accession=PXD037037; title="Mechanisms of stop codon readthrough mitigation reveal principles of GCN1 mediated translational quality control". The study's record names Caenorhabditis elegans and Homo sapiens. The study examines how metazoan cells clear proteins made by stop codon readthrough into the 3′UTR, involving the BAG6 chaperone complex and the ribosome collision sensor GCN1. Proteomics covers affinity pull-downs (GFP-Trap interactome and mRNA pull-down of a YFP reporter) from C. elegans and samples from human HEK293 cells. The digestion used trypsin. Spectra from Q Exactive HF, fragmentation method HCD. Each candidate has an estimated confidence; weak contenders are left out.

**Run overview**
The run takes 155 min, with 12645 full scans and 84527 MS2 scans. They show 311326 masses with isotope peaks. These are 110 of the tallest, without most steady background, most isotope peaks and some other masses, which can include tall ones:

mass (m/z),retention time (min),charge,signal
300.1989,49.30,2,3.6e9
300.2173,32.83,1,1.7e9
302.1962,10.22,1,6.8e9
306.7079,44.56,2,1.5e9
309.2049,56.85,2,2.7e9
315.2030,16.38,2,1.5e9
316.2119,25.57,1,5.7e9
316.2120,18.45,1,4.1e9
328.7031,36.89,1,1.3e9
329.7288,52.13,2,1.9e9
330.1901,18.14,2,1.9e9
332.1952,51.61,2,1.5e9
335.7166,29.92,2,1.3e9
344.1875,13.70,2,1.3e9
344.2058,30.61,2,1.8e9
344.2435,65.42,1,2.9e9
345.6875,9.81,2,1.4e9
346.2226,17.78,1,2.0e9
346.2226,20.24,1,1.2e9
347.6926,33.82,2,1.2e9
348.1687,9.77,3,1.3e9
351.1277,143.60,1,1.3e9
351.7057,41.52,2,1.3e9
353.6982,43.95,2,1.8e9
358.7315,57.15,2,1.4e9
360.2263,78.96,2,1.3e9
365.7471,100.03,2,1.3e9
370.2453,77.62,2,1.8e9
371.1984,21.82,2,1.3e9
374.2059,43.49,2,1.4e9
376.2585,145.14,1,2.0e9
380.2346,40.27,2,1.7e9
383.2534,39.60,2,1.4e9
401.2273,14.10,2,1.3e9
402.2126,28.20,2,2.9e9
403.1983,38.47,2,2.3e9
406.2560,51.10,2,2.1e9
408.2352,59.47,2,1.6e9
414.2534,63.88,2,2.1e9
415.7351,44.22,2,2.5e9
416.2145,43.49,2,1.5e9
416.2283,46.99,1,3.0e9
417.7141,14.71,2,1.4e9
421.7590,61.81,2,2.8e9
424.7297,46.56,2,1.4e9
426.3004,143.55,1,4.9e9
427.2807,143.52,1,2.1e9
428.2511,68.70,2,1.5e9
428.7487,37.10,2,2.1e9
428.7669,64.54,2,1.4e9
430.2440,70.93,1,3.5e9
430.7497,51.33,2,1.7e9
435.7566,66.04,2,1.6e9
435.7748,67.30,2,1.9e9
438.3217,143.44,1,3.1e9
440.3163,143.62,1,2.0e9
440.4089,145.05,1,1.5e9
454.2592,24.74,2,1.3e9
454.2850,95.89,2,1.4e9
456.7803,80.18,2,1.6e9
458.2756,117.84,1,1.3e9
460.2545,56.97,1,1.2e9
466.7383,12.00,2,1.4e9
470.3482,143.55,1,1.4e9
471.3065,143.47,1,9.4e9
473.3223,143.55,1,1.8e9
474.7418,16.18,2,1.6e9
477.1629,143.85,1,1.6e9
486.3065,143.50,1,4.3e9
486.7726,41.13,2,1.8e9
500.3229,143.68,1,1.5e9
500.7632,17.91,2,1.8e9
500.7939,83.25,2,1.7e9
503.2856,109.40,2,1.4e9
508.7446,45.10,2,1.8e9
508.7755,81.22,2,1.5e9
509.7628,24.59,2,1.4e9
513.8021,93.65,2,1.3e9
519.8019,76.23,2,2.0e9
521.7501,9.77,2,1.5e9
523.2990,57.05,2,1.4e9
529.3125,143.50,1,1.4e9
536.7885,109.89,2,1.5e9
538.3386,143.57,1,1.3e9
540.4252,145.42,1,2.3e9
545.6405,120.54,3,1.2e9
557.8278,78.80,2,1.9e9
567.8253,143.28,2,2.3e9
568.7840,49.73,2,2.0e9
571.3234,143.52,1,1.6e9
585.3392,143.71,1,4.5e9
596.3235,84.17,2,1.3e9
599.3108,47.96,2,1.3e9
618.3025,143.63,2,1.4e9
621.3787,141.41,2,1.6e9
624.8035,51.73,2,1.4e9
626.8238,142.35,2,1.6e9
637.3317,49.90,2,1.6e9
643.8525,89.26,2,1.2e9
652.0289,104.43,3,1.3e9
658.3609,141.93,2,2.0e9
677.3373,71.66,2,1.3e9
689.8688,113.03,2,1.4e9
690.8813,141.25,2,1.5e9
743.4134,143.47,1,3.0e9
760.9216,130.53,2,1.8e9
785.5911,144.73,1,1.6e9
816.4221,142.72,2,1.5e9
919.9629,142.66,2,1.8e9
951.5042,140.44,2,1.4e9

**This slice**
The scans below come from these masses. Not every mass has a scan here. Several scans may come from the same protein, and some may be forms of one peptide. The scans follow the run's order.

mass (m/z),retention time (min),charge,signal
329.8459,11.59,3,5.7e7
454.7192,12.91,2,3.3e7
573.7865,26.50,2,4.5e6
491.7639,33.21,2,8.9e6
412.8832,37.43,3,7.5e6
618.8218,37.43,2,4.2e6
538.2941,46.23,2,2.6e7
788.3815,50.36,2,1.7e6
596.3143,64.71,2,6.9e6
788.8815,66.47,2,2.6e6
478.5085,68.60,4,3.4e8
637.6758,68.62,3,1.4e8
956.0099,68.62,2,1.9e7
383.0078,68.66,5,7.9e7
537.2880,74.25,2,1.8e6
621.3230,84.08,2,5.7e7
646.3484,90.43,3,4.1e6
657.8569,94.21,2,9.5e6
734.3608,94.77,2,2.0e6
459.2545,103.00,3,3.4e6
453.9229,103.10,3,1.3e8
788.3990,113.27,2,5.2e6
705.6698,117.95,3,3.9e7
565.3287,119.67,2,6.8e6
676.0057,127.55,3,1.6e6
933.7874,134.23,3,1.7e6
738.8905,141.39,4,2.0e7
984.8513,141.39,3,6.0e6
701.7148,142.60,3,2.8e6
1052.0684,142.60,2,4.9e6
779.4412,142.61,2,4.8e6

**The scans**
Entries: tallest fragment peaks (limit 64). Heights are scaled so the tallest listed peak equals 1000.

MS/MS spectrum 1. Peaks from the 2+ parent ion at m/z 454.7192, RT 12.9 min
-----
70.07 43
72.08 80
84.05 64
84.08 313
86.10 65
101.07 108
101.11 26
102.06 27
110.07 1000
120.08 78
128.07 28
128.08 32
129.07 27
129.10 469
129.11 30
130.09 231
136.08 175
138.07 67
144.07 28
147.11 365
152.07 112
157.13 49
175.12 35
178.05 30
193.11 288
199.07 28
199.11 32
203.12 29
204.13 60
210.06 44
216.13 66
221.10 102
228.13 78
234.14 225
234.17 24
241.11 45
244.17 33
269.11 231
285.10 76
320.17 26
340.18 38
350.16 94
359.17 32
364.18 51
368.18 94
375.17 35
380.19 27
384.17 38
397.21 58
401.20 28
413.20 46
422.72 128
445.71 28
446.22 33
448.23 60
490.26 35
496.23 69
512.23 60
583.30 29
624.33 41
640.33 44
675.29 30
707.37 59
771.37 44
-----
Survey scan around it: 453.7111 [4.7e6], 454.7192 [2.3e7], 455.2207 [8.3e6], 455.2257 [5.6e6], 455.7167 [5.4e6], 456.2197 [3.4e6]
Suggested sequence: HM[Oxidation]VQYSK
Chance of being right: 0.99
Fragment ions:
-----
70.07 43 n/a
72.08 80 imm(V)
84.05 64 imm(Q-NH3)
84.08 313 imm(K-NH3)
86.10 65 n/a
101.07 108 imm(Q)
101.11 26 imm(K)
102.06 27 n/a
110.07 1000 imm(H)
120.08 78 n/a
128.07 28 n/a
128.08 32 n/a
129.07 27 n/a
129.10 469 y1-H2O
129.11 30 n/a
130.09 231 y1-NH3
136.08 175 imm(Y)
138.07 67 n/a
144.07 28 n/a
147.11 365 y1
152.07 112 n/a
157.13 49 n/a
175.12 35 n/a
178.05 30 n/a
193.11 288 n/a
199.07 28 n/a
199.11 32 n/a
203.12 29 n/a
204.13 60 n/a
210.06 44 n/a
216.13 66 y2-H2O
221.10 102 b2-CH4SO
228.13 78 internal VQ
234.14 225 y2
234.17 24 n/a
241.11 45 n/a
244.17 33 n/a
269.11 231 n/a
285.10 76 b2
320.17 26 b3-CH4SO
340.18 38 n/a
350.16 94 n/a
359.17 32 n/a
364.18 51 n/a
368.18 94 n/a
375.17 35 internal M[Oxidation]VQ
380.19 27 n/a
384.17 38 b3
397.21 58 y3
401.20 28 n/a
413.20 46 n/a
422.72 128 parent-CH4SO++
445.71 28 parent-H2O++
446.22 33 n/a
448.23 60 b4-CH4SO
490.26 35 n/a
496.23 69 n/a
512.23 60 b4
583.30 29 n/a
624.33 41 y5
640.33 44 n/a
675.29 30 b5
707.37 59 y6-CH4SO
771.37 44 y6
-----

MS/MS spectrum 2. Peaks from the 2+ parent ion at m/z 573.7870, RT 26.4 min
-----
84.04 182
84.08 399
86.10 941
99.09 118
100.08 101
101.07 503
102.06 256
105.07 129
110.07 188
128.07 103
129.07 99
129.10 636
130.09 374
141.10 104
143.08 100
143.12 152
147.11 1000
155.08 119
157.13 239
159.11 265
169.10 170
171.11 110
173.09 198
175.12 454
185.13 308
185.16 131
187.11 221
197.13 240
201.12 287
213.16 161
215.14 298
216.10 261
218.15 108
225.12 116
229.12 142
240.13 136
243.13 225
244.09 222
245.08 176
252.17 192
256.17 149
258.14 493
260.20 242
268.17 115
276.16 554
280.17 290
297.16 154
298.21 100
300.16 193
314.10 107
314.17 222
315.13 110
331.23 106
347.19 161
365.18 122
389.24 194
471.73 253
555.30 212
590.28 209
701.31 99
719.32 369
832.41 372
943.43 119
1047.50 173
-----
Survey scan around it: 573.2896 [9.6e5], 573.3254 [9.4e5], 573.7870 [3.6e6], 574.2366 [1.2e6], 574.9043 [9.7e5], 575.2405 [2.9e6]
Suggested sequence: VSQLENEAEK
Chance of being right: 0.99
Fragment ions:
-----
84.04 182 imm(E-H2O)
84.08 399 imm(K-NH3)
86.10 941 imm(L/I)
99.09 118 n/a
100.08 101 n/a
101.07 503 imm(Q)
102.06 256 imm(E)
105.07 129 n/a
110.07 188 n/a
128.07 103 n/a
129.07 99 n/a
129.10 636 y1-H2O
130.09 374 y1-NH3
141.10 104 n/a
143.08 100 n/a
143.12 152 n/a
147.11 1000 y1
155.08 119 n/a
157.13 239 n/a
159.11 265 a2
169.10 170 b2-H2O
171.11 110 n/a
173.09 198 n/a
175.12 454 n/a
185.13 308 n/a
185.16 131 n/a
187.11 221 b2
197.13 240 n/a
201.12 287 n/a
213.16 161 n/a
215.14 298 n/a
216.10 261 n/a
218.15 108 n/a
225.12 116 n/a
229.12 142 n/a
240.13 136 n/a
243.13 225 n/a
244.09 222 n/a
245.08 176 n/a
252.17 192 n/a
256.17 149 n/a
258.14 493 y2-H2O
260.20 242 n/a
268.17 115 n/a
276.16 554 y2
280.17 290 n/a
297.16 154 b3-H2O
298.21 100 n/a
300.16 193 n/a
314.10 107 n/a
314.17 222 n/a
315.13 110 internal NEA
331.23 106 n/a
347.19 161 y3
365.18 122 n/a
389.24 194 n/a
471.73 253 y8-H2O++
555.30 212 n/a
590.28 209 y5
701.31 99 y6-H2O
719.32 369 y6
832.41 372 y7
943.43 119 y8-NH3
1047.50 173 y9
-----

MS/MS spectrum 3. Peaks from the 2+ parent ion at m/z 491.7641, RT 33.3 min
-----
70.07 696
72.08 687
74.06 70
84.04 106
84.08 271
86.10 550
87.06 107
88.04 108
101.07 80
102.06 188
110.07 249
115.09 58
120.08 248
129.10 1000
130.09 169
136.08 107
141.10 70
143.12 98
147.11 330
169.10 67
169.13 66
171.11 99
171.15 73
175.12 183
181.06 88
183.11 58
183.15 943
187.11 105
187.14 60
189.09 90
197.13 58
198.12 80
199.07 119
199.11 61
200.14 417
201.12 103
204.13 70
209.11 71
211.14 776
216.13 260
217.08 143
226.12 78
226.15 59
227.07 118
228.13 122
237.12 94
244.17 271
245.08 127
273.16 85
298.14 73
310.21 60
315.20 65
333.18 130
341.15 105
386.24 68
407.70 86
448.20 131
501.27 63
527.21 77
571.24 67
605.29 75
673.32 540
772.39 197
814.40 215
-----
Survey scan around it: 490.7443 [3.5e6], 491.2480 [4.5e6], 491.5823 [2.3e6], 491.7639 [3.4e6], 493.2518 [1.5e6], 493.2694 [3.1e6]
Suggested sequence: PIVPQDGEK
Chance of being right: 0.98
Fragment ions:
-----
70.07 696 imm(P)
72.08 687 imm(V)
74.06 70 n/a
84.04 106 imm(E-H2O)
84.08 271 imm(K-NH3)
86.10 550 imm(L/I)
87.06 107 n/a
88.04 108 imm(D)
101.07 80 imm(Q)
102.06 188 imm(E)
110.07 249 n/a
115.09 58 n/a
120.08 248 n/a
129.10 1000 y1-H2O
130.09 169 y1-NH3
136.08 107 n/a
141.10 70 n/a
143.12 98 n/a
147.11 330 y1
169.10 67 n/a
169.13 66 internal VP-CO
171.11 99 n/a
171.15 73 n/a
175.12 183 n/a
181.06 88 n/a
183.11 58 n/a
183.15 943 a2
187.11 105 n/a
187.14 60 n/a
189.09 90 n/a
197.13 58 internal VP
198.12 80 internal PQ-CO
199.07 119 n/a
199.11 61 n/a
200.14 417 n/a
201.12 103 n/a
204.13 70 n/a
209.11 71 n/a
211.14 776 b2
216.13 260 n/a
217.08 143 n/a
226.12 78 internal PQ
226.15 59 n/a
227.07 118 n/a
228.13 122 n/a
237.12 94 n/a
244.17 271 n/a
245.08 127 n/a
273.16 85 n/a
298.14 73 n/a
310.21 60 b3
315.20 65 n/a
333.18 130 y3
341.15 105 internal PQD
386.24 68 n/a
407.70 86 n/a
448.20 131 y4
501.27 63 n/a
527.21 77 internal PQDGE
571.24 67 n/a
605.29 75 n/a
673.32 540 y6
772.39 197 y7
814.40 215 n/a
-----

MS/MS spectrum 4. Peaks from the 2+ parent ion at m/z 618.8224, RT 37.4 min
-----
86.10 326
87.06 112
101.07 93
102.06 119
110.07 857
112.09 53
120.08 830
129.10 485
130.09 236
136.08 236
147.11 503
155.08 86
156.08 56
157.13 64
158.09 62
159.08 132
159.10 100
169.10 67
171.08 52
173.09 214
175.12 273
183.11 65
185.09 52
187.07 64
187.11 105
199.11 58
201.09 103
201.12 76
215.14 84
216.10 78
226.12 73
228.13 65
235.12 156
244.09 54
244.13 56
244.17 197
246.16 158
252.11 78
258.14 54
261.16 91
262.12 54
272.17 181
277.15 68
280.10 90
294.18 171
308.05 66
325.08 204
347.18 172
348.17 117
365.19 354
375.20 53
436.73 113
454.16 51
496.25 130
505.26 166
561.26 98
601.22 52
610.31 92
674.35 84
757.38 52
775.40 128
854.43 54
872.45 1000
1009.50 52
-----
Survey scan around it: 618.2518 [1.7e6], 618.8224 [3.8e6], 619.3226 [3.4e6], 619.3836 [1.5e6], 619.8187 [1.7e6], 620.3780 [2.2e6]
Suggested sequence: LNHPTLGEEAR
Chance of being right: 0.99
Fragment ions:
-----
86.10 326 imm(L/I)
87.06 112 imm(N)
101.07 93 n/a
102.06 119 imm(E)
110.07 857 imm(H)
112.09 53 imm(R-NH3)
120.08 830 n/a
129.10 485 n/a
130.09 236 n/a
136.08 236 n/a
147.11 503 n/a
155.08 86 n/a
156.08 56 n/a
157.13 64 n/a
158.09 62 y1-NH3
159.08 132 internal GE-CO
159.10 100 n/a
169.10 67 n/a
171.08 52 n/a
173.09 214 internal EA-CO
175.12 273 y1
183.11 65 n/a
185.09 52 n/a
187.07 64 internal GE
187.11 105 n/a
199.11 58 internal PT
201.09 103 internal EA
201.12 76 n/a
215.14 84 internal TL
216.10 78 n/a
226.12 73 n/a
228.13 65 b2
235.12 156 internal HP
244.09 54 n/a
244.13 56 n/a
244.17 197 n/a
246.16 158 y2
252.11 78 internal NH
258.14 54 n/a
261.16 91 n/a
262.12 54 n/a
272.17 181 n/a
277.15 68 n/a
280.10 90 n/a
294.18 171 n/a
308.05 66 n/a
325.08 204 n/a
347.18 172 b3-H2O
348.17 117 b3-NH3
365.19 354 b3
375.20 53 y3
436.73 113 y8++
454.16 51 n/a
496.25 130 n/a
505.26 166 y9++
561.26 98 y5
601.22 52 n/a
610.31 92 parent-NH3++
674.35 84 y6
757.38 52 y7-H2O
775.40 128 y7
854.43 54 n/a
872.45 1000 y8
1009.50 52 y9
-----

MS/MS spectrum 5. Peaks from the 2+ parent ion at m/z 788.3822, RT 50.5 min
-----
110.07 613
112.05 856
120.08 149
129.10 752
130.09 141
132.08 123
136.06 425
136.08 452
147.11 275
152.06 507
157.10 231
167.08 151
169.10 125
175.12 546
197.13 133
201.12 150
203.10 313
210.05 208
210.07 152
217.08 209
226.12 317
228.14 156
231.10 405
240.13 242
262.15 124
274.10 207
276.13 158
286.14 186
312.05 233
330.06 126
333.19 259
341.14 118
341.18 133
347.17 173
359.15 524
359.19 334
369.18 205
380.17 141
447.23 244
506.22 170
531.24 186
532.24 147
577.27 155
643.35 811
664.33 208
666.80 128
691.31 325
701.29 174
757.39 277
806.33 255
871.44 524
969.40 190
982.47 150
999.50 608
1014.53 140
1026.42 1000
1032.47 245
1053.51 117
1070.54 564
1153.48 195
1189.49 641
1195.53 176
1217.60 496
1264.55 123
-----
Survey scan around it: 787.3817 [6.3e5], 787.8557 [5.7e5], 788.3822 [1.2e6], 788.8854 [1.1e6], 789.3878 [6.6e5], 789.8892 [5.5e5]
Suggested sequence: TEQFAQNNPVNGTR
Chance of being right: 0.99
Fragment ions:
-----
110.07 613 n/a
112.05 856 n/a
120.08 149 imm(F)
129.10 752 n/a
130.09 141 n/a
132.08 123 n/a
136.06 425 n/a
136.08 452 n/a
147.11 275 n/a
152.06 507 n/a
157.10 231 n/a
167.08 151 n/a
169.10 125 n/a
175.12 546 y1
197.13 133 n/a
201.12 150 n/a
203.10 313 a2
210.05 208 n/a
210.07 152 n/a
217.08 209 n/a
226.12 317 n/a
228.14 156 n/a
231.10 405 b2
240.13 242 n/a
262.15 124 n/a
274.10 207 n/a
276.13 158 n/a
286.14 186 n/a
312.05 233 n/a
330.06 126 n/a
333.19 259 y3
341.14 118 b3-H2O
341.18 133 n/a
347.17 173 internal QFA
359.15 524 n/a
359.19 334 n/a
369.18 205 n/a
380.17 141 n/a
447.23 244 y4
506.22 170 b4
531.24 186 n/a
532.24 147 n/a
577.27 155 n/a
643.35 811 y6
664.33 208 y12-H2O++
666.80 128 n/a
691.31 325 n/a
701.29 174 n/a
757.39 277 y7
806.33 255 n/a
871.44 524 y8
969.40 190 n/a
982.47 150 y9-NH3
999.50 608 y9
1014.53 140 n/a
1026.42 1000 n/a
1032.47 245 n/a
1053.51 117 y10-NH3
1070.54 564 y10
1153.48 195 n/a
1189.49 641 n/a
1195.53 176 n/a
1217.60 496 y11
1264.55 123 n/a
-----

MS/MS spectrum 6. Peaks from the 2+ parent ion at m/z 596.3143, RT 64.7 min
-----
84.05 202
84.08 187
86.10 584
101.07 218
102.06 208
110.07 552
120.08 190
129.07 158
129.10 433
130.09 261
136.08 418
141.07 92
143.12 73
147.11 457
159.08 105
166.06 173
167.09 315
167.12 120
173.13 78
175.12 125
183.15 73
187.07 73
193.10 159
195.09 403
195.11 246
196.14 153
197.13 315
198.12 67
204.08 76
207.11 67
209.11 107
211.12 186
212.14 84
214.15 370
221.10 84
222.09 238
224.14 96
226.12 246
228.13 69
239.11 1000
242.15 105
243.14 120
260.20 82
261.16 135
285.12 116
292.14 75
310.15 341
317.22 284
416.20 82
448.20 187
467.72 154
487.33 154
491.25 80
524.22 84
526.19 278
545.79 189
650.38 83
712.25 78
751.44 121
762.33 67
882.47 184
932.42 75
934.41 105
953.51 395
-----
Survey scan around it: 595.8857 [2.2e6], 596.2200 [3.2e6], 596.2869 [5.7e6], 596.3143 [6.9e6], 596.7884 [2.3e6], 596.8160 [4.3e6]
Suggested sequence: THAMTYGIGLK
Chance of being right: 0.99
Fragment ions:
-----
84.05 202 n/a
84.08 187 imm(K-NH3)
86.10 584 imm(L/I)
101.07 218 n/a
102.06 208 n/a
110.07 552 imm(H)
120.08 190 n/a
129.07 158 n/a
129.10 433 y1-H2O
130.09 261 y1-NH3
136.08 418 imm(Y)
141.07 92 n/a
143.12 73 n/a
147.11 457 y1
159.08 105 n/a
166.06 173 n/a
167.09 315 n/a
167.12 120 n/a
173.13 78 n/a
175.12 125 n/a
183.15 73 n/a
187.07 73 n/a
193.10 159 n/a
195.09 403 n/a
195.11 246 n/a
196.14 153 n/a
197.13 315 n/a
198.12 67 n/a
204.08 76 n/a
207.11 67 n/a
209.11 107 internal HA
211.12 186 a2
212.14 84 n/a
214.15 370 n/a
221.10 84 b2-H2O
222.09 238 n/a
224.14 96 n/a
226.12 246 n/a
228.13 69 internal GIG
239.11 1000 b2
242.15 105 n/a
243.14 120 n/a
260.20 82 y2
261.16 135 n/a
285.12 116 n/a
292.14 75 b3-H2O
310.15 341 b3
317.22 284 y3
416.20 82 n/a
448.20 187 n/a
467.72 154 n/a
487.33 154 y5
491.25 80 n/a
524.22 84 b5-H2O
526.19 278 n/a
545.79 189 y10++
650.38 83 y6
712.25 78 n/a
751.44 121 y7
762.33 67 b7
882.47 184 y8
932.42 75 b9
934.41 105 n/a
953.51 395 y9
-----

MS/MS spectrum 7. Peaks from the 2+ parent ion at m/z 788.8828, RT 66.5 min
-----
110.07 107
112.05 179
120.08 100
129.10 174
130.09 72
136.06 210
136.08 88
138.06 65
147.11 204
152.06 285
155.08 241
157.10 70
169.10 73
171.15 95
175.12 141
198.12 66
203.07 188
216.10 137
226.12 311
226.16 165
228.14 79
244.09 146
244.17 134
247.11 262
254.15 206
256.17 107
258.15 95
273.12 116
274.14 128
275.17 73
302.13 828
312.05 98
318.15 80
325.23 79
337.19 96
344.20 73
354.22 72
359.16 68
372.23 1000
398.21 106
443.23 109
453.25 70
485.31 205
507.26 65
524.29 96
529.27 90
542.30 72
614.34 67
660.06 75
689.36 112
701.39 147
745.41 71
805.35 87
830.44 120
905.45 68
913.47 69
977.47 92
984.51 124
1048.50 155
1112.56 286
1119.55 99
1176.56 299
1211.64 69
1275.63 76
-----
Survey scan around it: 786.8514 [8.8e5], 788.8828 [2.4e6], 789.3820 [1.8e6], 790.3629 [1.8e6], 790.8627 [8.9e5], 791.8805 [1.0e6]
Suggested sequence: SDVVGAAM[Oxidation]ESELPQK
Chance of being right: 0.99
Fragment ions:
-----
110.07 107 n/a
112.05 179 n/a
120.08 100 n/a
129.10 174 y1-H2O
130.09 72 y1-NH3
136.06 210 n/a
136.08 88 n/a
138.06 65 n/a
147.11 204 y1
152.06 285 n/a
155.08 241 n/a
157.10 70 internal VG
169.10 73 n/a
171.15 95 n/a
175.12 141 n/a
198.12 66 internal PQ-CO
203.07 188 b2
216.10 137 n/a
226.12 311 internal PQ
226.16 165 n/a
228.14 79 internal VGA
244.09 146 n/a
244.17 134 n/a
247.11 262 n/a
254.15 206 n/a
256.17 107 internal VVG
258.15 95 y2-NH3
273.12 116 n/a
274.14 128 a3
275.17 73 y2
302.13 828 b3
312.05 98 n/a
318.15 80 n/a
325.23 79 n/a
337.19 96 n/a
344.20 73 n/a
354.22 72 n/a
359.16 68 n/a
372.23 1000 y3
398.21 106 n/a
443.23 109 n/a
453.25 70 n/a
485.31 205 y4
507.26 65 n/a
524.29 96 n/a
529.27 90 b6
542.30 72 n/a
614.34 67 y5
660.06 75 n/a
689.36 112 n/a
701.39 147 y6
745.41 71 n/a
805.35 87 n/a
830.44 120 y7
905.45 68 n/a
913.47 69 y8-CH4SO
977.47 92 y8
984.51 124 y9-CH4SO
1048.50 155 y9
1112.56 286 y11-CH4SO
1119.55 99 y10
1176.56 299 y11
1211.64 69 y12-CH4SO
1275.63 76 y12
-----

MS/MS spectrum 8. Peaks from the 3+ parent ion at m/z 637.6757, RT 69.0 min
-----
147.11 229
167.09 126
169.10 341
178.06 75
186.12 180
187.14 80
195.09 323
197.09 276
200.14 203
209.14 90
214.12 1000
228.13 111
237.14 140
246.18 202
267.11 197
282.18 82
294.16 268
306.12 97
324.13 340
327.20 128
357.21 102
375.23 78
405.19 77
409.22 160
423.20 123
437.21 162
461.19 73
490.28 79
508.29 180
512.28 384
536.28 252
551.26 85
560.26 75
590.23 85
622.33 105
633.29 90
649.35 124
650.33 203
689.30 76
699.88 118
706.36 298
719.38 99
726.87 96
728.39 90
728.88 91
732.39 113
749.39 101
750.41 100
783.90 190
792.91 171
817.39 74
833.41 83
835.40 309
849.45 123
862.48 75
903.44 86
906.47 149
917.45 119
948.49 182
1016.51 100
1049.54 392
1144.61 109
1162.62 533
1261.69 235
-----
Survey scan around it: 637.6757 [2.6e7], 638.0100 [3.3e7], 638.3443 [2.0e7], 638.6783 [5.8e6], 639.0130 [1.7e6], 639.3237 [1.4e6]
Suggested sequence: VNLEGHVLTIEGHHEVK
Chance of being right: 0.99
Fragment ions:
-----
147.11 229 y1
167.09 126 internal GH-CO
169.10 341 n/a
178.06 75 n/a
186.12 180 a2
187.14 80 n/a
195.09 323 internal GH
197.09 276 b2-NH3
200.14 203 internal NL-CO
209.14 90 internal HV-CO
214.12 1000 b2
228.13 111 internal NL
237.14 140 internal HV
246.18 202 y2
267.11 197 internal HE
282.18 82 n/a
294.16 268 internal GHV
306.12 97 internal EGH-H2O
324.13 340 internal EGH
327.20 128 b3
357.21 102 y3-H2O
375.23 78 n/a
405.19 77 n/a
409.22 160 n/a
423.20 123 internal EGHV
437.21 162 internal LEGH
461.19 73 internal EGHH
490.28 79 n/a
508.29 180 n/a
512.28 384 y4
536.28 252 n/a
551.26 85 n/a
560.26 75 n/a
590.23 85 n/a
622.33 105 a6
633.29 90 b6-NH3
649.35 124 n/a
650.33 203 b6
689.30 76 n/a
699.88 118 y12++
706.36 298 y6
719.38 99 y13-H2O++
726.87 96 n/a
728.39 90 y13++
728.88 91 y13++ M+1
732.39 113 n/a
749.39 101 b7
750.41 100 n/a
783.90 190 n/a
792.91 171 y14++
817.39 74 y7-H2O
833.41 83 b15++
835.40 309 y7
849.45 123 y15++
862.48 75 b8
903.44 86 n/a
906.47 149 y16++
917.45 119 n/a
948.49 182 y8
1016.51 100 n/a
1049.54 392 y9
1144.61 109 y10-H2O
1162.62 533 y10
1261.69 235 y11
-----

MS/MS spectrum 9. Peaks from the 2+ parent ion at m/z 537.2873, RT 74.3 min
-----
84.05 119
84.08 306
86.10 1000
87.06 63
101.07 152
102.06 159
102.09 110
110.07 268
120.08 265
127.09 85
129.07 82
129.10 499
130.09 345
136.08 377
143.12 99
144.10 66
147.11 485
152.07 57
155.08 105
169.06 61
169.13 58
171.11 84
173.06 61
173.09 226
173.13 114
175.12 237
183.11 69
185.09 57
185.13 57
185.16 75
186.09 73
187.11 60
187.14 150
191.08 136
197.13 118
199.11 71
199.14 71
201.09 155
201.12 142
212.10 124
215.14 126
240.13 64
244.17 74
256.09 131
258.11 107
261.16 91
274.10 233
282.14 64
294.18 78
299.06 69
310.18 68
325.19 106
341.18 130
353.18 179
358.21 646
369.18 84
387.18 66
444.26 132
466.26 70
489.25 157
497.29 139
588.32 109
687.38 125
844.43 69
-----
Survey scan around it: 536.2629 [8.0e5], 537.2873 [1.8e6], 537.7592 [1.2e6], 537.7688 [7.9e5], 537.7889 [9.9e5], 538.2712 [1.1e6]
Suggested sequence: GDTLVVMPNK
Chance of being right: 0.99
Fragment ions:
-----
84.05 119 n/a
84.08 306 imm(K-NH3)
86.10 1000 imm(L/I)
87.06 63 imm(N)
101.07 152 n/a
102.06 159 n/a
102.09 110 n/a
110.07 268 n/a
120.08 265 n/a
127.09 85 n/a
129.07 82 n/a
129.10 499 y1-H2O
130.09 345 y1-NH3
136.08 377 n/a
143.12 99 n/a
144.10 66 n/a
147.11 485 y1
152.07 57 n/a
155.08 105 n/a
169.06 61 n/a
169.13 58 n/a
171.11 84 n/a
173.06 61 b2
173.09 226 n/a
173.13 114 n/a
175.12 237 n/a
183.11 69 n/a
185.09 57 n/a
185.13 57 n/a
185.16 75 n/a
186.09 73 n/a
187.11 60 n/a
187.14 150 n/a
191.08 136 n/a
197.13 118 n/a
199.11 71 n/a
199.14 71 n/a
201.09 155 n/a
201.12 142 n/a
212.10 124 n/a
215.14 126 n/a
240.13 64 n/a
244.17 74 n/a
256.09 131 b3-H2O
258.11 107 n/a
261.16 91 y2
274.10 233 b3
282.14 64 n/a
294.18 78 n/a
299.06 69 n/a
310.18 68 n/a
325.19 106 n/a
341.18 130 y3-NH3
353.18 179 n/a
358.21 646 y3
369.18 84 b4-H2O
387.18 66 b4
444.26 132 n/a
466.26 70 n/a
489.25 157 y4
497.29 139 n/a
588.32 109 y5
687.38 125 y6
844.43 69 n/a
-----

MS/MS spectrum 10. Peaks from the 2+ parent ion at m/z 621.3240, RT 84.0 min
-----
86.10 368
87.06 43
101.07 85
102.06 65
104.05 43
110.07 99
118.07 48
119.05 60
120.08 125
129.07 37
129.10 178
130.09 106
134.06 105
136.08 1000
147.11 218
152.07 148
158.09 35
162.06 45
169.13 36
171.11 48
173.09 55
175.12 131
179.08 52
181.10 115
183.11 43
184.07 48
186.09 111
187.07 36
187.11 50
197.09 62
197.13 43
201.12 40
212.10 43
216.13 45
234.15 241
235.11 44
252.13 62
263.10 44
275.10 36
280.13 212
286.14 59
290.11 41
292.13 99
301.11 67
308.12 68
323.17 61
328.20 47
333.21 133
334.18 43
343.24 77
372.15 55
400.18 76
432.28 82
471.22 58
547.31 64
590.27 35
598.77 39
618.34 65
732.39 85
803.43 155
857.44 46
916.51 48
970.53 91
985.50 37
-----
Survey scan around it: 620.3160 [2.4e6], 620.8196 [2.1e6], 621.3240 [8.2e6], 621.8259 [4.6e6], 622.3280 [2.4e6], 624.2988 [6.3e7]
Suggested sequence: unknown

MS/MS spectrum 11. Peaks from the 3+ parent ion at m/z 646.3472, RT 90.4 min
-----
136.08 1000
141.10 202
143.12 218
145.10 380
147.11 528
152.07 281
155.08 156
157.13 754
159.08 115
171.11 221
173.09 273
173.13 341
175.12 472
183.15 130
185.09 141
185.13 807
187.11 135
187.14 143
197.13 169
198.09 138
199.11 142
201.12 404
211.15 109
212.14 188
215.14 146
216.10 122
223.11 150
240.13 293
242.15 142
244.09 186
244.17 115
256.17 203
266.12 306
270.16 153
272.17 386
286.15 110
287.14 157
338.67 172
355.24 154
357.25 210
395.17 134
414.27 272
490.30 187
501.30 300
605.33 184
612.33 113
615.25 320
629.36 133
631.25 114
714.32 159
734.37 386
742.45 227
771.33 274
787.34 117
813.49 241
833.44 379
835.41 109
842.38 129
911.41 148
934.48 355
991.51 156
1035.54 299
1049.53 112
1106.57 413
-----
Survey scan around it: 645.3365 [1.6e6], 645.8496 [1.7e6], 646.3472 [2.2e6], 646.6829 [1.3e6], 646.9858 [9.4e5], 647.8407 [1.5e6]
Suggested sequence: [Delta:H(2)C(2)]-VNLEGHVLTIEGHHEVK
Chance of being right: 0.25
Other candidates: something else, probability 0.75
Fragment ions:
-----
136.08 1000 n/a
141.10 202 n/a
143.12 218 n/a
145.10 380 n/a
147.11 528 y1
152.07 281 n/a
155.08 156 n/a
157.13 754 n/a
159.08 115 n/a
171.11 221 n/a
173.09 273 n/a
173.13 341 n/a
175.12 472 n/a
183.15 130 n/a
185.09 141 n/a
185.13 807 n/a
187.11 135 n/a
187.14 143 n/a
197.13 169 n/a
198.09 138 n/a
199.11 142 n/a
201.12 404 n/a
211.15 109 n/a
212.14 188 a2
215.14 146 n/a
216.10 122 n/a
223.11 150 b2-NH3
240.13 293 b2
242.15 142 n/a
244.09 186 n/a
244.17 115 n/a
256.17 203 n/a
266.12 306 n/a
270.16 153 n/a
272.17 386 n/a
286.15 110 n/a
287.14 157 n/a
338.67 172 b6++
355.24 154 n/a
357.25 210 n/a
395.17 134 n/a
414.27 272 n/a
490.30 187 n/a
501.30 300 n/a
605.33 184 n/a
612.33 113 n/a
615.25 320 n/a
629.36 133 n/a
631.25 114 n/a
714.32 159 n/a
734.37 386 n/a
742.45 227 n/a
771.33 274 n/a
787.34 117 n/a
813.49 241 n/a
833.44 379 n/a
835.41 109 y7
842.38 129 n/a
911.41 148 n/a
934.48 355 n/a
991.51 156 n/a
1035.54 299 n/a
1049.53 112 y9
1106.57 413 n/a
-----

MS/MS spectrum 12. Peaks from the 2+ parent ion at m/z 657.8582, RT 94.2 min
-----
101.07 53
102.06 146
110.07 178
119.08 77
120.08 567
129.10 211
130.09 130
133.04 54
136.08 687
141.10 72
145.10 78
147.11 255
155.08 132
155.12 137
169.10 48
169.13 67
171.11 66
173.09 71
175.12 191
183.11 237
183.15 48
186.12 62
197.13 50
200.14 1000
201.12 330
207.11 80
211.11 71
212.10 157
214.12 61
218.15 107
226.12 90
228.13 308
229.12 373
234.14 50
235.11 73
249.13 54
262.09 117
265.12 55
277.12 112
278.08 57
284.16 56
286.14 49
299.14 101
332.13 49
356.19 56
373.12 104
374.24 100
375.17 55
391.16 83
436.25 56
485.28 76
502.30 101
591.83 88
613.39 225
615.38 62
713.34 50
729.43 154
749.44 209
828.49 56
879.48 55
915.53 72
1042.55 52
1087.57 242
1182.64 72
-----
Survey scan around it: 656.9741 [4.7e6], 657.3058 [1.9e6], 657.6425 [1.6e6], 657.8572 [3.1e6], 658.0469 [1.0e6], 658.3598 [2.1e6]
Suggested sequence: NLGDSVNLQNLK
Chance of being right: 0.99
Fragment ions:
-----
101.07 53 imm(Q)
102.06 146 n/a
110.07 178 n/a
119.08 77 n/a
120.08 567 n/a
129.10 211 y1-H2O
130.09 130 y1-NH3
133.04 54 n/a
136.08 687 n/a
141.10 72 n/a
145.10 78 n/a
147.11 255 y1
155.08 132 n/a
155.12 137 n/a
169.10 48 n/a
169.13 67 n/a
171.11 66 n/a
173.09 71 n/a
175.12 191 n/a
183.11 237 n/a
183.15 48 n/a
186.12 62 n/a
197.13 50 n/a
200.14 1000 a2
201.12 330 n/a
207.11 80 n/a
211.11 71 b2-NH3
212.10 157 n/a
214.12 61 n/a
218.15 107 n/a
226.12 90 n/a
228.13 308 b2
229.12 373 n/a
234.14 50 n/a
235.11 73 n/a
249.13 54 n/a
262.09 117 n/a
265.12 55 n/a
277.12 112 n/a
278.08 57 n/a
284.16 56 n/a
286.14 49 internal LGD
299.14 101 n/a
332.13 49 n/a
356.19 56 internal NLQ
373.12 104 n/a
374.24 100 y3
375.17 55 n/a
391.16 83 n/a
436.25 56 n/a
485.28 76 y4-NH3
502.30 101 y4
591.83 88 y11-H2O++
613.39 225 n/a
615.38 62 y5
713.34 50 n/a
729.43 154 y6
749.44 209 n/a
828.49 56 y7
879.48 55 n/a
915.53 72 y8
1042.55 52 n/a
1087.57 242 y10
1182.64 72 n/a
-----

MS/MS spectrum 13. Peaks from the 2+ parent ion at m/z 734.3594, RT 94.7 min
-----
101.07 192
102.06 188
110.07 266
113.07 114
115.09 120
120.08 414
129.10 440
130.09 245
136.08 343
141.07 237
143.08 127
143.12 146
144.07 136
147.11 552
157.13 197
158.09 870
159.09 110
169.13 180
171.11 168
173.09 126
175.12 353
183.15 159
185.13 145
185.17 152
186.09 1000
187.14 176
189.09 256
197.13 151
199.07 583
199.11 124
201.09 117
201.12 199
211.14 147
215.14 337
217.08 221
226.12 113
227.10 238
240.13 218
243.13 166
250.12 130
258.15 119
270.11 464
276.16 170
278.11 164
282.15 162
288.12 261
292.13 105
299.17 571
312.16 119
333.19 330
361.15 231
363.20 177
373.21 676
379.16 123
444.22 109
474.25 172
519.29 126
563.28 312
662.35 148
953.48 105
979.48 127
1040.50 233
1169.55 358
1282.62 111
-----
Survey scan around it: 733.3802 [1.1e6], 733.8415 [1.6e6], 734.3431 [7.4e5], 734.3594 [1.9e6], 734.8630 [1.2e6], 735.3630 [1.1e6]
Suggested sequence: NAIESYQVTEWK
Chance of being right: 0.99
Fragment ions:
-----
101.07 192 imm(Q)
102.06 188 imm(E)
110.07 266 n/a
113.07 114 n/a
115.09 120 n/a
120.08 414 n/a
129.10 440 y1-H2O
130.09 245 y1-NH3
136.08 343 imm(Y)
141.07 237 n/a
143.08 127 n/a
143.12 146 n/a
144.07 136 n/a
147.11 552 y1
157.13 197 n/a
158.09 870 a2
159.09 110 imm(W)
169.13 180 n/a
171.11 168 n/a
173.09 126 n/a
175.12 353 n/a
183.15 159 n/a
185.13 145 n/a
185.17 152 n/a
186.09 1000 b2
187.14 176 n/a
189.09 256 n/a
197.13 151 n/a
199.07 583 n/a
199.11 124 n/a
201.09 117 n/a
201.12 199 n/a
211.14 147 n/a
215.14 337 n/a
217.08 221 n/a
226.12 113 n/a
227.10 238 n/a
240.13 218 n/a
243.13 166 n/a
250.12 130 n/a
258.15 119 n/a
270.11 464 n/a
276.16 170 n/a
278.11 164 n/a
282.15 162 b3-NH3
288.12 261 n/a
292.13 105 n/a
299.17 571 b3
312.16 119 n/a
333.19 330 y2
361.15 231 internal SYQ-H2O
363.20 177 n/a
373.21 676 n/a
379.16 123 internal SYQ
444.22 109 y3-H2O
474.25 172 n/a
519.29 126 n/a
563.28 312 y4
662.35 148 y5
953.48 105 y7
979.48 127 n/a
1040.50 233 y8
1169.55 358 y9
1282.62 111 y10
-----

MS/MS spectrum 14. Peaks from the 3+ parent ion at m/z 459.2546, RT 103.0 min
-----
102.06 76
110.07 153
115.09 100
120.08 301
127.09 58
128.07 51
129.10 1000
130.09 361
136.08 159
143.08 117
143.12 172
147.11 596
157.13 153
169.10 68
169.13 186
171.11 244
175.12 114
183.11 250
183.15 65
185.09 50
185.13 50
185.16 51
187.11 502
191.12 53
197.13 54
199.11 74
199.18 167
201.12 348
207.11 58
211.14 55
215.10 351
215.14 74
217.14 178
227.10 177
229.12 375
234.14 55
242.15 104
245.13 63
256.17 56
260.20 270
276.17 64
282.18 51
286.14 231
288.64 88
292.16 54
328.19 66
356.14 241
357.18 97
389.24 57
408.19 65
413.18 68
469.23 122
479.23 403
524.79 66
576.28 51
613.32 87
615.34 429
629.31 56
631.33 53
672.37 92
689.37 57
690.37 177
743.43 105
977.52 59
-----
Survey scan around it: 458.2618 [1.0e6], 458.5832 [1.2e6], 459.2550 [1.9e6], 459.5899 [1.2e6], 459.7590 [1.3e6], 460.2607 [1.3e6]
Suggested sequence: LDVAAFKP[Oxidation]EELK
Chance of being right: 0.45
Other candidates: something else, probability 0.55
Fragment ions:
-----
102.06 76 imm(E)
110.07 153 n/a
115.09 100 n/a
120.08 301 imm(F)
127.09 58 n/a
128.07 51 n/a
129.10 1000 y1-H2O
130.09 361 y1-NH3
136.08 159 n/a
143.08 117 n/a
143.12 172 n/a
147.11 596 y1
157.13 153 n/a
169.10 68 n/a
169.13 186 n/a
171.11 244 n/a
175.12 114 n/a
183.11 250 n/a
183.15 65 n/a
185.09 50 n/a
185.13 50 n/a
185.16 51 n/a
187.11 502 n/a
191.12 53 n/a
197.13 54 n/a
199.11 74 n/a
199.18 167 n/a
201.12 348 a2
207.11 58 n/a
211.14 55 n/a
215.10 351 n/a
215.14 74 n/a
217.14 178 n/a
227.10 177 n/a
229.12 375 b2
234.14 55 n/a
242.15 104 internal VAA
245.13 63 n/a
256.17 56 n/a
260.20 270 y2
276.17 64 n/a
282.18 51 n/a
286.14 231 internal DVA
288.64 88 n/a
292.16 54 n/a
328.19 66 b3
356.14 241 n/a
357.18 97 n/a
389.24 57 y3
408.19 65 n/a
413.18 68 n/a
469.23 122 n/a
479.23 403 n/a
524.79 66 y9++
576.28 51 n/a
613.32 87 y5-H2O
615.34 429 n/a
629.31 56 n/a
631.33 53 y5
672.37 92 n/a
689.37 57 n/a
690.37 177 n/a
743.43 105 n/a
977.52 59 y8
-----

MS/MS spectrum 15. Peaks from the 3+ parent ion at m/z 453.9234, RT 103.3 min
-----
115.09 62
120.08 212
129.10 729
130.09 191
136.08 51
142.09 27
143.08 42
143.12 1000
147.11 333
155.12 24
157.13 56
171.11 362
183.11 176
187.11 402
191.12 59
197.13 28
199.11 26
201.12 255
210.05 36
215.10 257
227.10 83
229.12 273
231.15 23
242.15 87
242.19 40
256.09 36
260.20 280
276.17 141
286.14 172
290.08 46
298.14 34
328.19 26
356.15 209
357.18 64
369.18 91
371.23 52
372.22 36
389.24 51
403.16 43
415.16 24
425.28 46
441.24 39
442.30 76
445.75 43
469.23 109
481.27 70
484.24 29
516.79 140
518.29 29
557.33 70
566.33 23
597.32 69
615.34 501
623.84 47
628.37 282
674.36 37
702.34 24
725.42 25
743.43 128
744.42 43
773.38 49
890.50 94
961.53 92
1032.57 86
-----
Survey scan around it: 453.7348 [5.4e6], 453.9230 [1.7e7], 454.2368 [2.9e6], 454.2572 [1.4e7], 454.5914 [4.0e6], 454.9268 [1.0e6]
Suggested sequence: LDVAAFKPEELK
Chance of being right: 0.99
Fragment ions:
-----
115.09 62 n/a
120.08 212 imm(F)
129.10 729 y1-H2O
130.09 191 y1-NH3
136.08 51 n/a
142.09 27 n/a
143.08 42 n/a
143.12 1000 n/a
147.11 333 y1
155.12 24 n/a
157.13 56 n/a
171.11 362 n/a
183.11 176 n/a
187.11 402 n/a
191.12 59 n/a
197.13 28 n/a
199.11 26 n/a
201.12 255 a2
210.05 36 n/a
215.10 257 n/a
227.10 83 n/a
229.12 273 b2
231.15 23 n/a
242.15 87 internal VAA
242.19 40 y2-H2O
256.09 36 n/a
260.20 280 y2
276.17 141 n/a
286.14 172 internal DVA
290.08 46 n/a
298.14 34 n/a
328.19 26 b3
356.15 209 internal PEE
357.18 64 n/a
369.18 91 n/a
371.23 52 y3-H2O
372.22 36 y6++
389.24 51 y3
403.16 43 n/a
415.16 24 n/a
425.28 46 n/a
441.24 39 n/a
442.30 76 n/a
445.75 43 y7++
469.23 109 internal PEEL
481.27 70 y8++
484.24 29 internal KPEE
516.79 140 y9++
518.29 29 y4
557.33 70 n/a
566.33 23 y10++
597.32 69 y5-H2O
615.34 501 y5
623.84 47 y11++
628.37 282 n/a
674.36 37 n/a
702.34 24 n/a
725.42 25 y6-H2O
743.43 128 y6
744.42 43 n/a
773.38 49 n/a
890.50 94 y7
961.53 92 y8
1032.57 86 y9
-----

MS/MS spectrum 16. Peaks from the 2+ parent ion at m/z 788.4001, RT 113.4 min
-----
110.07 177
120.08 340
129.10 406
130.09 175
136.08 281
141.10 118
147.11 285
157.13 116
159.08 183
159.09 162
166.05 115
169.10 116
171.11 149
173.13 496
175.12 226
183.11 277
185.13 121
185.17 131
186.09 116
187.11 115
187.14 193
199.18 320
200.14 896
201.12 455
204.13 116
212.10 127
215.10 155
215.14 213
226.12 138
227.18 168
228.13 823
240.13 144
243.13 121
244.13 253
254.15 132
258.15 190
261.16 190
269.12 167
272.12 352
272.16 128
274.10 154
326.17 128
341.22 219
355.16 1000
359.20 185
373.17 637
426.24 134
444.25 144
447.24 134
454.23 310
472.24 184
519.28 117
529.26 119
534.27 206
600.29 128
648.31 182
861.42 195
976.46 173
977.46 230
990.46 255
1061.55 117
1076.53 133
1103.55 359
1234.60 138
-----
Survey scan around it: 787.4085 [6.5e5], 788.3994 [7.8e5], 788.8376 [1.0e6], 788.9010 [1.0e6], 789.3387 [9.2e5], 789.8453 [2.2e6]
Suggested sequence: no reliable match

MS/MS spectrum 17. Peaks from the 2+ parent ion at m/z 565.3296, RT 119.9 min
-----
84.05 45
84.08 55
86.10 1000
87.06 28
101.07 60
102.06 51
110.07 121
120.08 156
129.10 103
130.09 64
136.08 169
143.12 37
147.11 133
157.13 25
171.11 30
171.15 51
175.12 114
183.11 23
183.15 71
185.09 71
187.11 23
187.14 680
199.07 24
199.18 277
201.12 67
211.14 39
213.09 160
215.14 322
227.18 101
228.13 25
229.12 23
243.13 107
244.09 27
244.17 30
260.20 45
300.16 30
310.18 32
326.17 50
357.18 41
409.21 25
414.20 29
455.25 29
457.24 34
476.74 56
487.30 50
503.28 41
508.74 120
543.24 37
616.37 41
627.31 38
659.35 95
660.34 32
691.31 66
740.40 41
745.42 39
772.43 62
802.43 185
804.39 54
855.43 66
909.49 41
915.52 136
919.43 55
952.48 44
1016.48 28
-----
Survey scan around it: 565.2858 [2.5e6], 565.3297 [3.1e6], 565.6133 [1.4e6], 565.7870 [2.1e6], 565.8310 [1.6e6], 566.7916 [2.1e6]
Suggested sequence: TLIGELNELK
Chance of being right: 0.99
Fragment ions:
-----
84.05 45 imm(E-H2O)
84.08 55 imm(K-NH3)
86.10 1000 imm(L/I)
87.06 28 imm(N)
101.07 60 n/a
102.06 51 imm(E)
110.07 121 n/a
120.08 156 n/a
129.10 103 y1-H2O
130.09 64 y1-NH3
136.08 169 n/a
143.12 37 internal IG-CO
147.11 133 y1
157.13 25 n/a
171.11 30 internal IG
171.15 51 n/a
175.12 114 n/a
183.11 23 n/a
183.15 71 n/a
185.09 71 n/a
187.11 23 n/a
187.14 680 a2
199.07 24 n/a
199.18 277 internal LI-CO
201.12 67 n/a
211.14 39 n/a
213.09 160 n/a
215.14 322 b2
227.18 101 internal LI
228.13 25 internal LN
229.12 23 n/a
243.13 107 internal EL
244.09 27 internal NE
244.17 30 n/a
260.20 45 y2
300.16 30 internal IGE
310.18 32 n/a
326.17 50 n/a
357.18 41 internal ELN
409.21 25 n/a
414.20 29 internal GELN
455.25 29 n/a
457.24 34 n/a
476.74 56 n/a
487.30 50 n/a
503.28 41 y4
508.74 120 n/a
543.24 37 n/a
616.37 41 y5
627.31 38 n/a
659.35 95 n/a
660.34 32 n/a
691.31 66 n/a
740.40 41 n/a
745.42 39 y6
772.43 62 n/a
802.43 185 y7
804.39 54 n/a
855.43 66 n/a
909.49 41 n/a
915.52 136 y8
919.43 55 n/a
952.48 44 n/a
1016.48 28 n/a
-----
Probable second peptide in the scan: LPDISM[Oxidation]FYK, charge 2, m/z 565.28; its peaks: 211.14 b2, 310.18 y2, 326.17 b3, 457.24 y3, 691.31 y5, 804.39 y6, 919.43 y7, 1016.48 y8

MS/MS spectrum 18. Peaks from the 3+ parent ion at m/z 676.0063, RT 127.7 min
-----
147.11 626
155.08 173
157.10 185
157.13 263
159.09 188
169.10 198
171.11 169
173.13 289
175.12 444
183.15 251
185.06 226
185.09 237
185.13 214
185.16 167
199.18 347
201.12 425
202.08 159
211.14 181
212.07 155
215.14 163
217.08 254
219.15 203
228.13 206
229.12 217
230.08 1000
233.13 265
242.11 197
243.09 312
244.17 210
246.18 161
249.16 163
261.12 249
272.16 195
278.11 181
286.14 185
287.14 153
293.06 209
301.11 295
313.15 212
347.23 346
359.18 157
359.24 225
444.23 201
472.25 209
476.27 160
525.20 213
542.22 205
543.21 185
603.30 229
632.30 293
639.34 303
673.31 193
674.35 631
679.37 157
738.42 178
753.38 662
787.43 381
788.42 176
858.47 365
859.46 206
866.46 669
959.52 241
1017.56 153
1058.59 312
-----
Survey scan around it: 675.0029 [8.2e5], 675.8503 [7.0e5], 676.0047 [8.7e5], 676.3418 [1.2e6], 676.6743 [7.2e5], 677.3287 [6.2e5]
Suggested sequence: DNATSAIATDSLINYETVK
Chance of being right: 0.99
Fragment ions:
-----
147.11 626 y1
155.08 173 n/a
157.10 185 n/a
157.13 263 n/a
159.09 188 n/a
169.10 198 n/a
171.11 169 n/a
173.13 289 n/a
175.12 444 n/a
183.15 251 n/a
185.06 226 n/a
185.09 237 n/a
185.13 214 n/a
185.16 167 n/a
199.18 347 n/a
201.12 425 n/a
202.08 159 a2
211.14 181 n/a
212.07 155 b2-H2O
215.14 163 n/a
217.08 254 n/a
219.15 203 n/a
228.13 206 n/a
229.12 217 n/a
230.08 1000 b2
233.13 265 n/a
242.11 197 n/a
243.09 312 n/a
244.17 210 n/a
246.18 161 y2
249.16 163 n/a
261.12 249 n/a
272.16 195 internal SAI
278.11 181 n/a
286.14 185 n/a
287.14 153 n/a
293.06 209 n/a
301.11 295 b3
313.15 212 n/a
347.23 346 y3
359.18 157 n/a
359.24 225 n/a
444.23 201 n/a
472.25 209 n/a
476.27 160 y4
525.20 213 n/a
542.22 205 b6-H2O
543.21 185 b6-NH3
603.30 229 n/a
632.30 293 n/a
639.34 303 y5
673.31 193 n/a
674.35 631 n/a
679.37 157 n/a
738.42 178 n/a
753.38 662 y6
787.43 381 n/a
788.42 176 n/a
858.47 365 n/a
859.46 206 n/a
866.46 669 y7
959.52 241 n/a
1017.56 153 n/a
1058.59 312 n/a
-----

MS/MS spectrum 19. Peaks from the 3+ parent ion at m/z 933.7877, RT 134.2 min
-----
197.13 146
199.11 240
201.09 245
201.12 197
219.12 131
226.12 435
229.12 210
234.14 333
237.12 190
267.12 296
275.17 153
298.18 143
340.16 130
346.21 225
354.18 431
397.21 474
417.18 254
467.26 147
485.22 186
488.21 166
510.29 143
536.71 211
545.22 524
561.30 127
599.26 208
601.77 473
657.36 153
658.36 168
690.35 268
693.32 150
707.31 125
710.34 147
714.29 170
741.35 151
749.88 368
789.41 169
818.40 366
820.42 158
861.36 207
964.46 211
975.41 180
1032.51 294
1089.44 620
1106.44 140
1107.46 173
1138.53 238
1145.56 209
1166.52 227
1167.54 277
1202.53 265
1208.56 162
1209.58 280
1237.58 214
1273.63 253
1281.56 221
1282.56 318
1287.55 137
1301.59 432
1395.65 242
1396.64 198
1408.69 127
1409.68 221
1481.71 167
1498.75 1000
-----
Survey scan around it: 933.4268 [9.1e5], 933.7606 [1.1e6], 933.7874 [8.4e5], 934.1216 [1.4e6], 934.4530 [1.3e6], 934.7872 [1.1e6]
Suggested sequence: HSM[Oxidation]LNN[Deamidated]FNNIVPQQLNEVENTAQK
Chance of being right: 0.85
Other candidates: H[Oxidation]SMLNN[Deamidated]FNNIVPQQLNEVENTAQK, probability 0.10
Too few site-determining ions to place the modification firmly.
Fragment ions for the leading candidate:
-----
197.13 146 internal VP
199.11 240 n/a
201.09 245 n/a
201.12 197 internal EV-CO
219.12 131 n/a
226.12 435 internal PQ
229.12 210 internal EV
234.14 333 n/a
237.12 190 n/a
267.12 296 n/a
275.17 153 y2
298.18 143 n/a
340.16 130 n/a
346.21 225 y3
354.18 431 internal PQQ
397.21 474 n/a
417.18 254 n/a
467.26 147 internal PQQL
485.22 186 b4
488.21 166 b8++
510.29 143 n/a
536.71 211 b9-NH3++
545.22 524 b9++
561.30 127 y5
599.26 208 b5
601.77 473 b10++
657.36 153 n/a
658.36 168 n/a
690.35 268 y6
693.32 150 n/a
707.31 125 n/a
710.34 147 internal PQQLNE
714.29 170 b6
741.35 151 y13-NH3++
749.88 368 y13++
789.41 169 y7
818.40 366 n/a
820.42 158 n/a
861.36 207 b7
964.46 211 n/a
975.41 180 b8
1032.51 294 y9
1089.44 620 b9
1106.44 140 n/a
1107.46 173 n/a
1138.53 238 b10-CH4SO
1145.56 209 n/a
1166.52 227 n/a
1167.54 277 n/a
1202.53 265 b10
1208.56 162 n/a
1209.58 280 n/a
1237.58 214 n/a
1273.63 253 y11
1281.56 221 n/a
1282.56 318 n/a
1287.55 137 n/a
1301.59 432 b11
1395.65 242 n/a
1396.64 198 n/a
1408.69 127 n/a
1409.68 221 n/a
1481.71 167 y13-NH3
1498.75 1000 y13
-----

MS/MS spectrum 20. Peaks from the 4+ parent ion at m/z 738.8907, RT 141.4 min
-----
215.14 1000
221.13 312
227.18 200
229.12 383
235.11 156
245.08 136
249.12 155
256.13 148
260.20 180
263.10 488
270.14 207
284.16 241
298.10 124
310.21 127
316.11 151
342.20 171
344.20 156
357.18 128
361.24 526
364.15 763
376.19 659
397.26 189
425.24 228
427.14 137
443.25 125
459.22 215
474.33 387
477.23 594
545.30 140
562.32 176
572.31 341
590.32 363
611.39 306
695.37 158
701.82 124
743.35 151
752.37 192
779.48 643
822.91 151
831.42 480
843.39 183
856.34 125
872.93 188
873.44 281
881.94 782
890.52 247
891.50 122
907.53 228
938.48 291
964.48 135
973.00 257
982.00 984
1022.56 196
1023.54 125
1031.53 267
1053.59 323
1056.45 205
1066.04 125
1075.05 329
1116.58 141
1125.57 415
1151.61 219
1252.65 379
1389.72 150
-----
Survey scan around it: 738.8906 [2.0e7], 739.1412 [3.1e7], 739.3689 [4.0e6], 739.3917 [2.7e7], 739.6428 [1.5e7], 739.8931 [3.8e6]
Suggested sequence: LTFDLLTSVSLTGTNHTEDQPAHLTLK
Chance of being right: 0.99
Fragment ions:
-----
215.14 1000 b2
221.13 312 internal TF-CO
227.18 200 internal LL
229.12 383 internal DL
235.11 156 internal FD-CO
245.08 136 internal ED
249.12 155 internal TF
256.13 148 n/a
260.20 180 y2
263.10 488 internal FD
270.14 207 n/a
284.16 241 n/a
298.10 124 n/a
310.21 127 n/a
316.11 151 n/a
342.20 171 internal DLL
344.20 156 b3-H2O
357.18 128 n/a
361.24 526 y3
364.15 763 internal TFD
376.19 659 internal FDL
397.26 189 n/a
425.24 228 n/a
427.14 137 n/a
443.25 125 internal DLLT
459.22 215 b4-H2O
474.33 387 y4
477.23 594 b4
545.30 140 n/a
562.32 176 a5
572.31 341 b5-H2O
590.32 363 b5
611.39 306 y5
695.37 158 y12++
701.82 124 n/a
743.35 151 n/a
752.37 192 n/a
779.48 643 y7
822.91 151 y15-NH3++
831.42 480 y15++
843.39 183 n/a
856.34 125 n/a
872.93 188 y16-H2O++
873.44 281 y16-NH3++
881.94 782 y16++
890.52 247 y8-NH3
891.50 122 b8
907.53 228 y8
938.48 291 y17++
964.48 135 n/a
973.00 257 y18-H2O++
982.00 984 y18++
1022.56 196 y9
1023.54 125 n/a
1031.53 267 y19++
1053.59 323 n/a
1056.45 205 n/a
1066.04 125 y20-H2O++
1075.05 329 y20++
1116.58 141 y21-H2O++
1125.57 415 y21++
1151.61 219 y10
1252.65 379 y11
1389.72 150 y12
-----

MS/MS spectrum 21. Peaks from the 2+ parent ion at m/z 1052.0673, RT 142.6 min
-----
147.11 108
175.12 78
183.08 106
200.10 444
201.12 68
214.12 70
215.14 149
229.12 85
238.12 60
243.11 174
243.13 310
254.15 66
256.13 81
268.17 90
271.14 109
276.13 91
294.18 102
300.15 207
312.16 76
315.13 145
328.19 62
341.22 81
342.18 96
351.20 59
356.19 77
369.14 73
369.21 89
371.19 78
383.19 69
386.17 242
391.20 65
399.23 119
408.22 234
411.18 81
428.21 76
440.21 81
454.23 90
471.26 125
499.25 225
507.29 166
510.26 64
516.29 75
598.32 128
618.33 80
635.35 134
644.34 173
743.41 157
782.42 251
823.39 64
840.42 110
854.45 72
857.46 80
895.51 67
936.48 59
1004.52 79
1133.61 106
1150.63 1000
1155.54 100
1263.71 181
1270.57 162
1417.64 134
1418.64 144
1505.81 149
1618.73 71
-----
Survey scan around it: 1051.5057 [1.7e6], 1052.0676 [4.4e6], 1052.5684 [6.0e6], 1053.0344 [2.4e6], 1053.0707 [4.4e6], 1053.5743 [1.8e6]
Suggested sequence: AQADLVNQLPGTIFQVNFK
Chance of being right: 0.99
Fragment ions:
-----
147.11 108 y1
175.12 78 n/a
183.08 106 b2-NH3
200.10 444 b2
201.12 68 internal DL-CO
214.12 70 internal VN
215.14 149 internal TI
229.12 85 internal DL
238.12 60 internal PGT-H2O
243.11 174 internal NQ
243.13 310 n/a
254.15 66 n/a
256.13 81 internal PGT
268.17 90 internal LPG
271.14 109 b3
276.13 91 internal FQ
294.18 102 y2
300.15 207 internal ADL
312.16 76 n/a
315.13 145 internal QAD
328.19 62 internal DLV
341.22 81 n/a
342.18 96 internal VNQ
351.20 59 n/a
356.19 77 n/a
369.14 73 n/a
369.21 89 internal LPGT
371.19 78 n/a
383.19 69 n/a
386.17 242 b4
391.20 65 y3-NH3
399.23 119 internal ADLV
408.22 234 y3
411.18 81 n/a
428.21 76 internal QADL
440.21 81 n/a
454.23 90 n/a
471.26 125 n/a
499.25 225 b5
507.29 166 y4
510.26 64 n/a
516.29 75 n/a
598.32 128 b6
618.33 80 y5-NH3
635.35 134 y5
644.34 173 internal PGTIFQ
743.41 157 n/a
782.42 251 y6
823.39 64 b8-NH3
840.42 110 b8
854.45 72 n/a
857.46 80 n/a
895.51 67 y7
936.48 59 b9-NH3
1004.52 79 n/a
1133.61 106 y10-NH3
1150.63 1000 y10
1155.54 100 n/a
1263.71 181 y11
1270.57 162 n/a
1417.64 134 n/a
1418.64 144 n/a
1505.81 149 y13
1618.73 71 n/a
-----

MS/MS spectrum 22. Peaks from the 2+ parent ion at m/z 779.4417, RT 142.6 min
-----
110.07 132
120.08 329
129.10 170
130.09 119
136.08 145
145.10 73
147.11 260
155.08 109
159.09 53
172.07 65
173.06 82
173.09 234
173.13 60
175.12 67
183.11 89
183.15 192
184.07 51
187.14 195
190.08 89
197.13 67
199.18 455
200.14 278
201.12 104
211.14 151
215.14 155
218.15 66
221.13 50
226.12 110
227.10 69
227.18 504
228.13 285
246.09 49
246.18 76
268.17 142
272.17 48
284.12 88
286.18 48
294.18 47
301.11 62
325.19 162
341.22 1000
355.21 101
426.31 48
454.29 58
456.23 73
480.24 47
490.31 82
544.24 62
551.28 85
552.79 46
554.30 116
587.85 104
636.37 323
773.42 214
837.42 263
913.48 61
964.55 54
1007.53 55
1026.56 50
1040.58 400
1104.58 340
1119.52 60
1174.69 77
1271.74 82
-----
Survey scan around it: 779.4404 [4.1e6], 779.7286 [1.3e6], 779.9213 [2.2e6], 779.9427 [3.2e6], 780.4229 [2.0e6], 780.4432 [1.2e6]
Suggested sequence: IINLPGLPADM[Oxidation]LFK
Chance of being right: 0.99
Fragment ions:
-----
110.07 132 n/a
120.08 329 imm(F)
129.10 170 y1-H2O
130.09 119 y1-NH3
136.08 145 n/a
145.10 73 n/a
147.11 260 y1
155.08 109 n/a
159.09 53 n/a
172.07 65 n/a
173.06 82 n/a
173.09 234 n/a
173.13 60 n/a
175.12 67 n/a
183.11 89 n/a
183.15 192 n/a
184.07 51 n/a
187.14 195 n/a
190.08 89 n/a
197.13 67 n/a
199.18 455 a2
200.14 278 n/a
201.12 104 n/a
211.14 151 n/a
215.14 155 n/a
218.15 66 n/a
221.13 50 n/a
226.12 110 n/a
227.10 69 n/a
227.18 504 b2
228.13 285 n/a
246.09 49 n/a
246.18 76 n/a
268.17 142 internal LPG
272.17 48 n/a
284.12 88 internal PAD
286.18 48 n/a
294.18 47 y2
301.11 62 n/a
325.19 162 internal NLP
341.22 1000 b3
355.21 101 n/a
426.31 48 n/a
454.29 58 n/a
456.23 73 n/a
480.24 47 n/a
490.31 82 y4-CH4SO
544.24 62 internal PADM[Oxidation]L
551.28 85 internal PGLPAD
552.79 46 y10++
554.30 116 y4
587.85 104 n/a
636.37 323 n/a
773.42 214 y7-CH4SO
837.42 263 y7
913.48 61 n/a
964.55 54 n/a
1007.53 55 y9
1026.56 50 n/a
1040.58 400 y10-CH4SO
1104.58 340 y10
1119.52 60 n/a
1174.69 77 n/a
1271.74 82 n/a
-----

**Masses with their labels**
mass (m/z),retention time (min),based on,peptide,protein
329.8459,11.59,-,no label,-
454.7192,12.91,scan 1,HM[Oxidation]VQYSK,ril-1
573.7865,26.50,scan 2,VSQLENEAEK,ceh-44
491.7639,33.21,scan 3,PIVPQDGEK,zyx-1
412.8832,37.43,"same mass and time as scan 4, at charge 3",LNHPTLGEEAR,HotDog ACOT-type domain-containing protein (O16725)
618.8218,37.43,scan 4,LNHPTLGEEAR,HotDog ACOT-type domain-containing protein (O16725)
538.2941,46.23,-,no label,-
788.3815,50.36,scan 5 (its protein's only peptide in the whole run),TEQFAQNNPVNGTR,AD domain-containing protein (A0A486WUL5) (rests on one peptide)
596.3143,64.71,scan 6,THAMTYGIGLK,let-721
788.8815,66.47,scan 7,SDVVGAAM[Oxidation]ESELPQK,rsr-2
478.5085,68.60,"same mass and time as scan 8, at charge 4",VNLEGHVLTIEGHHEVK,sip-1
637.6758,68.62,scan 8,VNLEGHVLTIEGHHEVK,sip-1
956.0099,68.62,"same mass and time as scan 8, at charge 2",VNLEGHVLTIEGHHEVK,sip-1
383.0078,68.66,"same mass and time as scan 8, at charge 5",VNLEGHVLTIEGHHEVK,sip-1
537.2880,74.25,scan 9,GDTLVVMPNK,erfa-3
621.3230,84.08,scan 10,no label,-
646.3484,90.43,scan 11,[Delta:H(2)C(2)]-VNLEGHVLTIEGHHEVK (only a guess),"sip-1, if the peptide is right"
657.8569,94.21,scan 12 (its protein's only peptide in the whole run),NLGDSVNLQNLK,irld-3 (rests on one peptide)
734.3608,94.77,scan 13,NAIESYQVTEWK,hmt-1
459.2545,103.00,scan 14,LDVAAFKP[Oxidation]EELK (only a guess),"sip-1, if the peptide is right"
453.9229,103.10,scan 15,LDVAAFKPEELK,sip-1
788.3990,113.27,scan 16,no label,-
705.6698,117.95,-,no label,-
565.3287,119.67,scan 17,TLIGELNELK,ceh-44
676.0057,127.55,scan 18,DNATSAIATDSLINYETVK,hmt-1
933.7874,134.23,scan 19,HSM[Oxidation]LNN[Deamidated]FNNIVPQQLNEVENTAQK (site uncertain),sip-1
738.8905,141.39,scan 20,LTFDLLTSVSLTGTNHTEDQPAHLTLK,let-721
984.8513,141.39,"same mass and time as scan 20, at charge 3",LTFDLLTSVSLTGTNHTEDQPAHLTLK,let-721
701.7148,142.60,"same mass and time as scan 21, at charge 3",AQADLVNQLPGTIFQVNFK,Carboxypeptidase (K8ESM2)
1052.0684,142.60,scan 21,AQADLVNQLPGTIFQVNFK,Carboxypeptidase (K8ESM2)
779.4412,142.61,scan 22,IINLPGLPADM[Oxidation]LFK,Carboxypeptidase (K8ESM2)

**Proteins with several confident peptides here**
- Scans 2 and 17: 2 peptides of Protein CASP (ceh-44, Q8IA98). These scans cover residues 257-266 and 327-336 of its 621 residues.
- Scans 6 and 20: 2 peptides of Electron transfer flavoprotein-ubiquinone oxidoreductase, mitochondrial (let-721, Q11190). These scans cover residues 246-256 and 493-519 of its 597 residues.
- Scans 8, 15 and 19: 3 peptides of Stress-induced protein 1 (sip-1, Q20363). These scans cover residues 29-52 and 57-85 of its 159 residues. Scans 11 and 14 may belong here too.
- Scans 13 and 18: 2 peptides of Heavy metal tolerance factor 1 (hmt-1, G5EFD4). These scans cover residues 405-423 and 437-448 of its 801 residues.
- Scans 21 and 22: 2 peptides of Carboxypeptidase (CELE_Y16B4A.2, K8ESM2). These scans cover residues 29-47 and 1606-1619 of its 2161 residues.